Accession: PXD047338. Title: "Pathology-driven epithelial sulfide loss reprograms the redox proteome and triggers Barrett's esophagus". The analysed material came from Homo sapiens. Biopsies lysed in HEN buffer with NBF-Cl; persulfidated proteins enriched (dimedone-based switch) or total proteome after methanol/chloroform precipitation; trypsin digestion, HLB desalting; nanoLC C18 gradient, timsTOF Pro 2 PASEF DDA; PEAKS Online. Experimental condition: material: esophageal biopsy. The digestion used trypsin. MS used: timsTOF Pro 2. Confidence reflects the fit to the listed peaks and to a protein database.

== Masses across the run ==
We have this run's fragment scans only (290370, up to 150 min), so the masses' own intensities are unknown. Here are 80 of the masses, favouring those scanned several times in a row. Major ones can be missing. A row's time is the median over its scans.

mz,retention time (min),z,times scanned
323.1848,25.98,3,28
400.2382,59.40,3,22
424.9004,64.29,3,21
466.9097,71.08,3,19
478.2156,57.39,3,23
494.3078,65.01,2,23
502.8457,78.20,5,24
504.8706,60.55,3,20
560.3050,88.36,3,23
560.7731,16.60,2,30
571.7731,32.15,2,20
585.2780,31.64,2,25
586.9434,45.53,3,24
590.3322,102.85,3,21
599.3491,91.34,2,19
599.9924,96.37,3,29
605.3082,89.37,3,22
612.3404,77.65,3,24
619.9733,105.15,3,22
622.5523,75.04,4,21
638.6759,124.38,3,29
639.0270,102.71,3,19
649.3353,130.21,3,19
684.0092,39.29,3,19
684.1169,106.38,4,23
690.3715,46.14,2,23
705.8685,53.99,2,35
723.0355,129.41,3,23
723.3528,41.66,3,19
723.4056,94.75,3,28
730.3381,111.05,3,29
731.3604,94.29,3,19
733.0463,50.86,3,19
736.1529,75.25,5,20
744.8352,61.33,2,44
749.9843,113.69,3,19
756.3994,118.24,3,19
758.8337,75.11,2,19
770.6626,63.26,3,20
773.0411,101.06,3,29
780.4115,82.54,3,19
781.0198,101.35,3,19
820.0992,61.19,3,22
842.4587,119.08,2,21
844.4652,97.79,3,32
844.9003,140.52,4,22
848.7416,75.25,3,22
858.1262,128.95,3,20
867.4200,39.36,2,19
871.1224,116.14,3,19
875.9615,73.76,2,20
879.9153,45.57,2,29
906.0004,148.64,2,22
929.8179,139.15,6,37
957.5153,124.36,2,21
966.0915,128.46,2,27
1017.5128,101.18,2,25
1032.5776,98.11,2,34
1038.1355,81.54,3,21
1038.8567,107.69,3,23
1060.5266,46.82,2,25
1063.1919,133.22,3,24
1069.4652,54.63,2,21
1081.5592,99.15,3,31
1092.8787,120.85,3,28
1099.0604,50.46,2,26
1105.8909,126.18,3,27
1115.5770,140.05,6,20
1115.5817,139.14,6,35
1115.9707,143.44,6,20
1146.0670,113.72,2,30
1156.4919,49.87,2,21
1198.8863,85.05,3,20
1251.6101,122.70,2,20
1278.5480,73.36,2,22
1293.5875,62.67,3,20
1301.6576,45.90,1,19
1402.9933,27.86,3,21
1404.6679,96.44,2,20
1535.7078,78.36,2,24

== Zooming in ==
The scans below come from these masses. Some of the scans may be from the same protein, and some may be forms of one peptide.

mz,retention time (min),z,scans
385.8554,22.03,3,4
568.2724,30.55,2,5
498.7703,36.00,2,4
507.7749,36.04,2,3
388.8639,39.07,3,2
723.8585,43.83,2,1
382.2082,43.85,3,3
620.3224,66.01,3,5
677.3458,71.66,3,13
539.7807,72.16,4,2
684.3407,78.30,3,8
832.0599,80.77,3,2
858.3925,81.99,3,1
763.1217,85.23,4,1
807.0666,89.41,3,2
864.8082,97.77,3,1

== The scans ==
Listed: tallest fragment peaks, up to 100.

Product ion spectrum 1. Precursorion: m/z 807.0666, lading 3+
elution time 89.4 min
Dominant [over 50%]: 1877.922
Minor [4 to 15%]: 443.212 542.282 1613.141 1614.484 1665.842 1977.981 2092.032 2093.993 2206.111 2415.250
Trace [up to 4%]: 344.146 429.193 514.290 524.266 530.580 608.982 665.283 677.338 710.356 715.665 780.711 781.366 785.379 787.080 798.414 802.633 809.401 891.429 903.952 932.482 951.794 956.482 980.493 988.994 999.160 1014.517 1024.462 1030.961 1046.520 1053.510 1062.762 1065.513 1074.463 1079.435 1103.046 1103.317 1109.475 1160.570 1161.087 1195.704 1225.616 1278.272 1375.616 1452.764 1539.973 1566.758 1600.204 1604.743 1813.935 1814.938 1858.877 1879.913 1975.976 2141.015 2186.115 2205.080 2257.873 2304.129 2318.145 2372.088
Peaks accounted for: y13 at 1566.758, y14 at 1665.842, y16 at 1877.922, y17++ at 988.994, y18 at 2092.032, y18++ at 1046.520, y19 at 2205.080, y19++ at 1103.046, y20++ at 1160.570, b4 at 443.212, b5 at 542.282, y8-NH3 at 1053.510, y17-NH3++ at 980.493, y18-CH4SO++ at 1014.517, b5-H2O at 524.266, a5 at 514.290, internal DID at 344.146
ID: VDIDVPDVDVQGPDWHLKM(+15.99)PK (0.90)
Source protein: Neuroblast differentiation-associated protein AHNAK (AHNAK, Q09666)

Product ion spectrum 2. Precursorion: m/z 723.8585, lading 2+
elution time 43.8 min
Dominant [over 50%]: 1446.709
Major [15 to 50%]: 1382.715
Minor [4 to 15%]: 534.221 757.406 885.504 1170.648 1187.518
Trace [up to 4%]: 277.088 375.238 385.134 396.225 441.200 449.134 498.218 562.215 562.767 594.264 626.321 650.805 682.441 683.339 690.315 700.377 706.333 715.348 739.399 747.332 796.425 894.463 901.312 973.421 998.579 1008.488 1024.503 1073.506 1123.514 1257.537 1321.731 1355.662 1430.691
Peaks accounted for: y6 at 700.377, y7 at 757.406, y8 at 885.504, y9 at 998.579, y11 at 1170.648, b2 at 277.088, b4 at 449.134, b5 at 562.215, b6 at 690.315, b7 at 747.332, b9 at 973.421, b11 at 1187.518, b11++ at 594.264, b12++ at 650.805, y7-H2O at 739.399, b4-CH4SO at 385.134, b5-CH4SO at 498.218, a5 at 534.221, precursor-NH3++ at 715.348, precursor at 1446.709
ID: M(+15.99)EGDLKGPEVDIK (0.99)
Source protein: Neuroblast differentiation-associated protein AHNAK (AHNAK, Q09666)

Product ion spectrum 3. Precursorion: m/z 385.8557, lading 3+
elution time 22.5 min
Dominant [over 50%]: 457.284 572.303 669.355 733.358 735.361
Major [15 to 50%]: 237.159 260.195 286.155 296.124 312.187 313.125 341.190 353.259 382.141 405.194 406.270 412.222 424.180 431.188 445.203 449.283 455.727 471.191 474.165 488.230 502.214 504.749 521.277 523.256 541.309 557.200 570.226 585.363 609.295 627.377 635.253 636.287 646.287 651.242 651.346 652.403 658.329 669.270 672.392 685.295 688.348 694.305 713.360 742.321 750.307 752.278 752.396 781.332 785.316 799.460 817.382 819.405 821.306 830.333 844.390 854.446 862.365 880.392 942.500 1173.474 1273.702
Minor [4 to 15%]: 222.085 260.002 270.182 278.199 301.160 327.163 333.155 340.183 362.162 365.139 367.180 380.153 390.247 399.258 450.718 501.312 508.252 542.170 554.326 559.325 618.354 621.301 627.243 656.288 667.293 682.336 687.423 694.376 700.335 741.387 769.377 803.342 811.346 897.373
Peaks accounted for: y2 at 260.195, y4 at 521.277, y6 at 733.358, y6++ at 367.180, y7 at 880.392, y8++ at 504.749, y5-CH4SO at 572.303, y6-CH4SO at 669.355, b3-H2O at 405.194
ID: FKM(+15.99)PDM(+15.99)NIK (0.90)
Source protein: Neuroblast differentiation-associated protein AHNAK (AHNAK, Q09666)

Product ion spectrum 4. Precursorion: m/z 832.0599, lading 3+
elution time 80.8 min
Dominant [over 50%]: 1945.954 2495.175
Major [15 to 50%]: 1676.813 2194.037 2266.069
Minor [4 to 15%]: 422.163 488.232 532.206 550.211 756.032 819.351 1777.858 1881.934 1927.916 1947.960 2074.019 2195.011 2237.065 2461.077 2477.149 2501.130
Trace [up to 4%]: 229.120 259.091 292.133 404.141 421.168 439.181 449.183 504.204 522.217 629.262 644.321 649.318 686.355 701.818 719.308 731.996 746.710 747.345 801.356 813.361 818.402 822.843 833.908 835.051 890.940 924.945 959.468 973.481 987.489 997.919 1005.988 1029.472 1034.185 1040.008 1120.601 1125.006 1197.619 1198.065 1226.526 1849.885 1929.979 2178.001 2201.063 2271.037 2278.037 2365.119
Peaks accounted for: none made
ID: unassigned

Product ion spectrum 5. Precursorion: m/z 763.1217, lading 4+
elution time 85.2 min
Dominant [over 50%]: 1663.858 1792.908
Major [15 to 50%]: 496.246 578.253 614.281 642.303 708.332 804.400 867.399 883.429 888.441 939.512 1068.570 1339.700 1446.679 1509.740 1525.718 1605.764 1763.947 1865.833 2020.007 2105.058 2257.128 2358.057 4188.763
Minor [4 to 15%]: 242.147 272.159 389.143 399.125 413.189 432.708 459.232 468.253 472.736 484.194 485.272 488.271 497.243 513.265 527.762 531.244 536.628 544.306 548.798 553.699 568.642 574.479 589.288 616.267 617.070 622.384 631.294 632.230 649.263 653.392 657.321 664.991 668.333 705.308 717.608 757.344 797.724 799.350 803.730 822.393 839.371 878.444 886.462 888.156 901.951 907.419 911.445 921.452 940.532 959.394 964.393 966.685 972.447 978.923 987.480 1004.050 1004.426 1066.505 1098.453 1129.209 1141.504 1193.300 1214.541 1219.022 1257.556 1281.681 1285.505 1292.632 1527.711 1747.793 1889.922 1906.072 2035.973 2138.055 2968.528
Peaks accounted for: y10 at 939.512, y11 at 1068.570, y13 at 1281.681, y17 at 1663.858, y18 at 1792.908, y20 at 2020.007, b5 at 513.265, b6 at 642.303, b9 at 883.429, b12 at 1257.556, y18-NH3++ at 888.441, b5-NH3 at 496.246, b18-NH3 at 1865.833, a5 at 485.272
ID: GDINIEGPSM(+15.99)NIEGPDLNVEGPEGGLKGPK (0.90)
Source protein: Neuroblast differentiation-associated protein AHNAK (AHNAK, Q09666)

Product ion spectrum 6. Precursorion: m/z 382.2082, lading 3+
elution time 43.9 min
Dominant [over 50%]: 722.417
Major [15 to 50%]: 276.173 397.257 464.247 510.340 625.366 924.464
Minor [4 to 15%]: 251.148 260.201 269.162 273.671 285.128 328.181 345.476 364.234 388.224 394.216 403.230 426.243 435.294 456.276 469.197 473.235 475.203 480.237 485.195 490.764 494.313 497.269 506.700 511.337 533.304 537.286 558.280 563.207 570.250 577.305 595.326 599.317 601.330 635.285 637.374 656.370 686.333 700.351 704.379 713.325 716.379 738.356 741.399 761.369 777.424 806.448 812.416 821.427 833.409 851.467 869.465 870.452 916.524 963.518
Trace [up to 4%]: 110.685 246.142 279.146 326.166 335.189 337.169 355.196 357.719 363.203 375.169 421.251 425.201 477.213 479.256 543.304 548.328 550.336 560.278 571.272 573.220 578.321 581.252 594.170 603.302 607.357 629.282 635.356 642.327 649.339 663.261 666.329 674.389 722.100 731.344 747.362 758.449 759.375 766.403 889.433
Peaks accounted for: y2 at 260.201, y3 at 397.257, y4 at 510.340, y5 at 625.366, y6 at 722.417, y7 at 869.465, b2 at 276.173, b5 at 635.285, y5-H2O at 607.357, b6-NH3 at 731.344, b7-CH4SO at 821.427, b8-H2O++ at 490.764, internal LHL at 364.234
ID: FKM(+15.99)PDLHLK (0.99)
Source protein: Neuroblast differentiation-associated protein AHNAK (AHNAK, Q09666)

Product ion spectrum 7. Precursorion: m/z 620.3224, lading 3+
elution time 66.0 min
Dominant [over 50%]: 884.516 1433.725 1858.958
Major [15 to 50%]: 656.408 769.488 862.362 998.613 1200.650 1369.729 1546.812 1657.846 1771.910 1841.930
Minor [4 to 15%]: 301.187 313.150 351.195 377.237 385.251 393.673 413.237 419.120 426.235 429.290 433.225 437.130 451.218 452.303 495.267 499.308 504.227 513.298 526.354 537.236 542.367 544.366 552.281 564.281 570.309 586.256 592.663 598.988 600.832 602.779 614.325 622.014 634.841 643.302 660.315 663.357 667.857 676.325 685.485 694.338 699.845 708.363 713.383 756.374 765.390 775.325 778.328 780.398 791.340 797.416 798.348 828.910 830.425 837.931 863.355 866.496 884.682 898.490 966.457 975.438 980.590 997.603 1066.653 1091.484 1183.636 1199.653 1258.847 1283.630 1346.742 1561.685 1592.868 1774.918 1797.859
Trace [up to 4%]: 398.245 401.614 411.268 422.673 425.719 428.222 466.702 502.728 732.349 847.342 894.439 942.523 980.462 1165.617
Peaks accounted for: y3 at 301.187, y4 at 429.290, y5 at 542.367, y6 at 656.408, y7 at 769.488, y7++ at 385.251, y8 at 884.516, y9 at 997.603, y9++ at 499.308, y11 at 1199.653, y13 at 1433.725, y14 at 1546.812, y15++ at 837.931, y16 at 1771.910, b3 at 313.150, b4 at 426.235, b6 at 660.315, b8 at 862.362, b9 at 975.438, y4-H2O at 411.268, y8-H2O at 866.496, y9-NH3 at 980.590, y13-CH4SO at 1369.729, y13-H2O++ at 708.363, y14-NH3++ at 765.390, y15-NH3 at 1657.846, precursor-CH4SO+++ at 598.988, precursor-H2O+++ at 614.325, precursor at 1858.958, internal SM(+15.99)SD at 437.130
ID: SPQISM(+15.99)SDIDLNLKGPK (0.99)
Source protein: Neuroblast differentiation-associated protein AHNAK (AHNAK, Q09666)

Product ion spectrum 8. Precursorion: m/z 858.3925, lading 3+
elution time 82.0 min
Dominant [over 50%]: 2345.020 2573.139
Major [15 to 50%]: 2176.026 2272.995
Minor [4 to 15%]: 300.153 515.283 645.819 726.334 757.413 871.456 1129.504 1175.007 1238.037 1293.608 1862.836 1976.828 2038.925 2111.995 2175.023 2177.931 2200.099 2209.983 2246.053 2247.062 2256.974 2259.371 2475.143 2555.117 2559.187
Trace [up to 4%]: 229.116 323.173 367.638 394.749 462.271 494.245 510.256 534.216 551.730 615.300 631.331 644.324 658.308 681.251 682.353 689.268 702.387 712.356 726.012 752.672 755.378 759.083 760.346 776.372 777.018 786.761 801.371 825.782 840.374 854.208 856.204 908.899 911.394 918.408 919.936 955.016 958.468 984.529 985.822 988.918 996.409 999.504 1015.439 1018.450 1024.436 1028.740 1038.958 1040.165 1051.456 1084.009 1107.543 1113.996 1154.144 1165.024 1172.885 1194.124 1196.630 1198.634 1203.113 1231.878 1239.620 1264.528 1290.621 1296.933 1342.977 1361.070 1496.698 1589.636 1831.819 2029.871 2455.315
Peaks accounted for: y5 at 515.283, y6 at 644.324, y7 at 757.413, y8 at 871.456, y9 at 984.529, y11 at 1196.630, y17 at 1976.828, y17++ at 988.918, y21 at 2345.020, b2 at 229.116, b3 at 300.153, b7 at 712.356, b12++ at 689.268, b14 at 1589.636, y20-H3PO4 at 2176.026, y20-NH3 at 2256.974, y21-H3PO4 at 2247.062, b17-H3PO4 at 1831.819, b22-H3PO4++ at 1165.024, precursor at 2573.139
ID: VEAPSLDVHM(+15.99)DS(+79.97)PDINIEGPDVK (0.90)
Source protein: Neuroblast differentiation-associated protein AHNAK (AHNAK, Q09666)

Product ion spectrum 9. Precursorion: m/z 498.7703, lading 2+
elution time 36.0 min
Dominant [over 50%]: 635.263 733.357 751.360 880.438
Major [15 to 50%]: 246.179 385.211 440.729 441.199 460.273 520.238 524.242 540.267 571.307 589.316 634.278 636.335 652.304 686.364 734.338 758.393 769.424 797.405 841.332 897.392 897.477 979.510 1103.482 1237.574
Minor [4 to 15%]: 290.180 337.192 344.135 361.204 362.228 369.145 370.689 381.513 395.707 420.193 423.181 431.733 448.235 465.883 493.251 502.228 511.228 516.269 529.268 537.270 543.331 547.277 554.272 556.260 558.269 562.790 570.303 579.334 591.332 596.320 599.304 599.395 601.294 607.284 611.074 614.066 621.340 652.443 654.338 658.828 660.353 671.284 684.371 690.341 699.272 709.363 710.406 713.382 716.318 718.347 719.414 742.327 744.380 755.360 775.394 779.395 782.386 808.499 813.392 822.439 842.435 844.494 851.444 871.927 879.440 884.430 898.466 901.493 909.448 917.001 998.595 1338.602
Peaks accounted for: y2 at 246.179, y3 at 361.204, y4 at 460.273, y5 at 589.316, y6 at 686.364, y7 at 769.424, y7++ at 385.211, y8 at 897.477, b5 at 537.270, b6 at 636.335, b7 at 751.360, y5-H2O at 571.307, y8-H2O at 879.440, y8-NH3 at 880.438, y8-NH3++ at 440.729, b5-NH3 at 520.238, b7-H2O at 733.357, b7-NH3 at 734.338, internal PEVD at 441.199, internal PEVDV at 540.267
ID: VQT(-18.01)PEVDVK (0.90)
Source protein: Neuroblast differentiation-associated protein AHNAK (AHNAK, Q09666)

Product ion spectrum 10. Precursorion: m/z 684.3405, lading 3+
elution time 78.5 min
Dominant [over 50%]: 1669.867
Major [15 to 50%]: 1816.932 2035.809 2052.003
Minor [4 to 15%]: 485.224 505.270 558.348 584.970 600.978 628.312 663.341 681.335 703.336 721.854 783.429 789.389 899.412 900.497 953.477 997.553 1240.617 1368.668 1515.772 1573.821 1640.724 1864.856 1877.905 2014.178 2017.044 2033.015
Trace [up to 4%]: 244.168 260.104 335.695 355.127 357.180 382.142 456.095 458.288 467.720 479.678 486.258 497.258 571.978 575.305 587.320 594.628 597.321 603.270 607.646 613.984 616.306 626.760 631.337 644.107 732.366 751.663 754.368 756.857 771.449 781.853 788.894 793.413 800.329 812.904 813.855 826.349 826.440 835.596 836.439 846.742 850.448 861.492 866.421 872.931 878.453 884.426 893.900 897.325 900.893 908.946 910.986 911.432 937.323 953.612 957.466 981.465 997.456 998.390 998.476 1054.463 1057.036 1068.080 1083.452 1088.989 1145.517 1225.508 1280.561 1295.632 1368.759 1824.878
Peaks accounted for: y2 at 244.168, y7 at 771.449, y8 at 900.497, y9 at 997.553, y13 at 1368.759, y16 at 1669.867, y17 at 1816.932, y17++ at 908.946, b3 at 382.142, b9 at 997.456, b10 at 1054.463, b12 at 1280.561, y16-H2O++ at 826.440, internal PGFKGE at 616.306
ID: FSM(+15.99)PGFKGEGPEVDVTLPK (0.90)
Source protein: Neuroblast differentiation-associated protein AHNAK (AHNAK, Q09666)

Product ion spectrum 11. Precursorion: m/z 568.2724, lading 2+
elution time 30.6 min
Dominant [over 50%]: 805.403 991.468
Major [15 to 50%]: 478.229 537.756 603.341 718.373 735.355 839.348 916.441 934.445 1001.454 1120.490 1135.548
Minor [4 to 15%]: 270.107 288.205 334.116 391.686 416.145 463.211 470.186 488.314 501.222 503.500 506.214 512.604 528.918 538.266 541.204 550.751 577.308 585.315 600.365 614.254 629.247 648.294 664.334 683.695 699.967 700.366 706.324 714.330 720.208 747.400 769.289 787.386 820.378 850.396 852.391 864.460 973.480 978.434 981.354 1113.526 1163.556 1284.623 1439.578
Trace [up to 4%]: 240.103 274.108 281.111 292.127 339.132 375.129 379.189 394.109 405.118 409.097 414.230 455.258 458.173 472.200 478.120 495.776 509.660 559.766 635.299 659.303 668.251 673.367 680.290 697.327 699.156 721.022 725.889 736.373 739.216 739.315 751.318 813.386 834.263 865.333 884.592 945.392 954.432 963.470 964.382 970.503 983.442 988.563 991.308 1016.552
Peaks accounted for: y4 at 478.229, y5 at 577.308, y6 at 664.334, y8 at 850.396, y9 at 963.470, b5 at 472.200, y4-CH4SO at 414.230, precursor-NH3++ at 559.766
ID: GDLDASVPSM(+15.99)K (0.35)
Source protein: Neuroblast differentiation-associated protein AHNAK (AHNAK, Q09666), if the peptide is right

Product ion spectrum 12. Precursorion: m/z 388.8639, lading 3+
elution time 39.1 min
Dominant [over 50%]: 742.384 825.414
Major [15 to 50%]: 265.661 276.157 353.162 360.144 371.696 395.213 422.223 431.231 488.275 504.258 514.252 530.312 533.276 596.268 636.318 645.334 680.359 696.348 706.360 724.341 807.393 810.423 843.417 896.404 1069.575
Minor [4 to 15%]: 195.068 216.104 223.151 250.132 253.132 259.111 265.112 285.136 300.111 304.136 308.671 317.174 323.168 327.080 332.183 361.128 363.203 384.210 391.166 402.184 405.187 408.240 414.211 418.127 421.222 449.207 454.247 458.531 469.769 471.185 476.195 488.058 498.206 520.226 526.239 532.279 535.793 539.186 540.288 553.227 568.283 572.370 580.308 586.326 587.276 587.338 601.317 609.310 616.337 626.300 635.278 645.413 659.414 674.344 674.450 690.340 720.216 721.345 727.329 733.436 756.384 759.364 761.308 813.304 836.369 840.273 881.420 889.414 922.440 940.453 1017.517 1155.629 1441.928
Peaks accounted for: y4 at 530.312, y4++ at 265.661, y5 at 645.334, y5++ at 323.168, y6 at 742.384, y6++ at 371.696, y7 at 889.414, y8 at 1017.517, b5 at 635.278, y3-NH3 at 414.211, a3 at 395.213
ID: FKM(+15.99)PDVHFK (0.99)
Source protein: Neuroblast differentiation-associated protein AHNAK (AHNAK, Q09666)

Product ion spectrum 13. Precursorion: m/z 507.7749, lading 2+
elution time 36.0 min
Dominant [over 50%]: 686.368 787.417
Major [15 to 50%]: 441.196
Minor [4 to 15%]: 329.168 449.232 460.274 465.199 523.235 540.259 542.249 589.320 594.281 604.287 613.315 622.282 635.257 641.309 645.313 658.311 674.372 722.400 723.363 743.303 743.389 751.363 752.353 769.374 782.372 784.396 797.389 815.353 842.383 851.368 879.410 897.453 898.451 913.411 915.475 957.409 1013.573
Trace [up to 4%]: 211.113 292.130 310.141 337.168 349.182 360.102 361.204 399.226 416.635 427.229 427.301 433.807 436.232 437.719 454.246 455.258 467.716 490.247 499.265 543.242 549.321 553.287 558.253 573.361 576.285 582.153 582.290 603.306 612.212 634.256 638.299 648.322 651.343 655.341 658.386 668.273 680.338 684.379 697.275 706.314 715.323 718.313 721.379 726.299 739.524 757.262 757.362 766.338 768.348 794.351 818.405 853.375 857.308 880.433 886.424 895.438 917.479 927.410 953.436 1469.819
Compared with scan 9, the neutral mass is about 18.01 Da heavier. Shared peaks include that scan's y3, y4, y5 and y6. Moved by the same mass: that scan's b7 to 769.374, y7 to 787.417, y8 to 915.475.
Peaks accounted for: y3 at 361.204, y4 at 460.274, y5 at 589.320, y6 at 686.368, y7 at 787.417, y8 at 915.475, b7 at 769.374, y8-H2O at 897.453, y8-NH3 at 898.451, y8-H2O++ at 449.232, b7-H2O at 751.363, b7-NH3 at 752.353, precursor-NH3++ at 499.265, internal PEVD at 441.196
ID: VQTPEVDVK (0.99)
Source protein: Neuroblast differentiation-associated protein AHNAK (AHNAK, Q09666)

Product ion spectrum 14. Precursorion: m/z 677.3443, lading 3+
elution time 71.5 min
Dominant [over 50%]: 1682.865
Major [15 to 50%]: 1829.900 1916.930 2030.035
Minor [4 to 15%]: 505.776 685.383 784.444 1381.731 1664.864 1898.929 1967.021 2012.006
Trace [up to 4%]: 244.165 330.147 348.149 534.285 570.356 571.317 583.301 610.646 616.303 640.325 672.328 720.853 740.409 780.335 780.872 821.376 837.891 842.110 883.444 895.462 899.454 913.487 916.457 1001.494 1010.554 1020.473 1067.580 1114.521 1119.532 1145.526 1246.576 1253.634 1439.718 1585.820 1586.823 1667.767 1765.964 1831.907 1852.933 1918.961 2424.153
Peaks accounted for: y2 at 244.165, y5 at 570.356, y6 at 685.383, y7 at 784.444, y8 at 913.487, y9 at 1010.554, y9++ at 505.776, y10 at 1067.580, y10++ at 534.285, y12 at 1253.634, y13 at 1381.731, y15 at 1585.820, y16 at 1682.865, y17 at 1829.900, y18 at 1916.930, b10 at 1020.473, b12 at 1246.576, y16-H2O at 1664.864, y18-CH4SO at 1852.933, y18-H2O at 1898.929, b3-H2O at 330.147, b9-CH4SO at 899.454, internal PGFKGE at 616.303, y15 iso1 at 1586.823
ID: ISM(+15.99)PGFKGEGPEVDVNLPK (0.99)
Source protein: Neuroblast differentiation-associated protein AHNAK (AHNAK, Q09666)

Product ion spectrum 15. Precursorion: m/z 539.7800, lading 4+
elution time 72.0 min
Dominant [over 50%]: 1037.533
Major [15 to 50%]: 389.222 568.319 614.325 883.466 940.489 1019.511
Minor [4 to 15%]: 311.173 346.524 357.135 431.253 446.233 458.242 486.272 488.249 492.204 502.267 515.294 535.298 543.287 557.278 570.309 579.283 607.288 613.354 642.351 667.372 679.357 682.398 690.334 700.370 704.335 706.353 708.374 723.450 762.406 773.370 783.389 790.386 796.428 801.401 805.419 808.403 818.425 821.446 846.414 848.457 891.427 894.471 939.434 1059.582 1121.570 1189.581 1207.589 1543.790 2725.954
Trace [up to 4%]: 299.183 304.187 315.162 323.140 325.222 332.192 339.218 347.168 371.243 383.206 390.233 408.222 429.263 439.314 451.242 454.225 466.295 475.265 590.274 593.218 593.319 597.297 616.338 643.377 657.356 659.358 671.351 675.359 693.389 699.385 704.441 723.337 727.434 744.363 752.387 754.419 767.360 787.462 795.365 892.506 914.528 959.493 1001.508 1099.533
Peaks accounted for: y3 at 332.192, y4 at 431.253, y5 at 568.319, y7 at 796.428, y8 at 883.466, y9 at 940.489, y10 at 1037.533, y10+++ at 346.524, b3 at 389.222, b4 at 486.272, b5 at 614.325, b7 at 818.425, y3-NH3 at 315.162, y10-H2O at 1019.511, y11-NH3 at 1121.570, y12-H2O at 1207.589, b3-CH4SO at 325.222, b5-NH3 at 597.297, b6-NH3 at 744.363, b7-CH4SO at 754.419, b7-NH3 at 801.401, b9-NH3 at 1001.508
ID: M(+15.99)KLPQFGISTPGSDLHVNAK (0.99)
Source protein: Neuroblast differentiation-associated protein AHNAK (AHNAK, Q09666)

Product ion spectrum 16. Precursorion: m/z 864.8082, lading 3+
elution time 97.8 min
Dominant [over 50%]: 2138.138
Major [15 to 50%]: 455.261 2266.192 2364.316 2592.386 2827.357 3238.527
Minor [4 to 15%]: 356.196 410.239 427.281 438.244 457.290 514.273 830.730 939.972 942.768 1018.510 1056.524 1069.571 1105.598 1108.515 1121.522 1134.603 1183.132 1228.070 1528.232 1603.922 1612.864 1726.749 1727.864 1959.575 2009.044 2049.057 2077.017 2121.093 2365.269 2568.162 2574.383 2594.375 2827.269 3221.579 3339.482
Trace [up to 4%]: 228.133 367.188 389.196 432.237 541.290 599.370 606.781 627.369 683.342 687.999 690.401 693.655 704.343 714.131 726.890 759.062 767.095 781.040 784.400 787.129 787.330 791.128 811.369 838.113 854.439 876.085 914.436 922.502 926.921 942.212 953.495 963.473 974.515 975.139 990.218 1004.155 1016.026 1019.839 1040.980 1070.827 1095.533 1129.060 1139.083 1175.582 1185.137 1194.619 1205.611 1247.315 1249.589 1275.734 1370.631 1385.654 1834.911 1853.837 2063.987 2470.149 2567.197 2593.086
Peaks accounted for: y4 at 432.237, y10 at 974.515, y16 at 1612.864, y21 at 2138.138, y21++ at 1069.571, y23 at 2266.192, y24 at 2365.269, y24++ at 1183.132, b2 at 228.133, b5 at 455.261, y21-NH3 at 2121.093, precursor at 2592.386
ID: LNVGAPDVTLRGPSLQGDLAVSGDIK (0.60)
Source protein: Neuroblast differentiation-associated protein AHNAK (AHNAK, Q09666), if the peptide is right

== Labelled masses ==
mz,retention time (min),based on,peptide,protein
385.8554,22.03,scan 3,FKM(+15.99)PDM(+15.99)NIK,AHNAK
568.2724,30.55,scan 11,GDLDASVPSM(+15.99)K (only a guess),"AHNAK, if the peptide is right"
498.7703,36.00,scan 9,VQT(-18.01)PEVDVK,AHNAK
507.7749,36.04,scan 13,VQTPEVDVK,AHNAK
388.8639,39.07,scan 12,FKM(+15.99)PDVHFK,AHNAK
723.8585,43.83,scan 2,M(+15.99)EGDLKGPEVDIK,AHNAK
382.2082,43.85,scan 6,FKM(+15.99)PDLHLK,AHNAK
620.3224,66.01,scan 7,SPQISM(+15.99)SDIDLNLKGPK,AHNAK
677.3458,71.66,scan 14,ISM(+15.99)PGFKGEGPEVDVNLPK,AHNAK
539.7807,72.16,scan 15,M(+15.99)KLPQFGISTPGSDLHVNAK,AHNAK
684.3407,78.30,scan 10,FSM(+15.99)PGFKGEGPEVDVTLPK,AHNAK
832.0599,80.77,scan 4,unassigned,-
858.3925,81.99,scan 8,VEAPSLDVHM(+15.99)DS(+79.97)PDINIEGPDVK,AHNAK
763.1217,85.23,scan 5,GDINIEGPSM(+15.99)NIEGPDLNVEGPEGGLKGPK,AHNAK
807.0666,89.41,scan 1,VDIDVPDVDVQGPDWHLKM(+15.99)PK,AHNAK
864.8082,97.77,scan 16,LNVGAPDVTLRGPSLQGDLAVSGDIK (uncertain),"AHNAK, if the peptide is right"

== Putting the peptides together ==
- Scans 1, 2, 3, 5, 6, 7, 8, 9, 10, 12, 13, 14 and 15: 12 peptides of Neuroblast differentiation-associated protein AHNAK (AHNAK, Q09666). These scans cover residues 3158-3176, 3364-3372, 3501-3539, 3610-3628, 3770-3782, 4117-4125, 4170-4190, 4507-4532, 4949-4971 and 5406-5425 of its 5890 residues. Scans 11 and 16 may belong here too.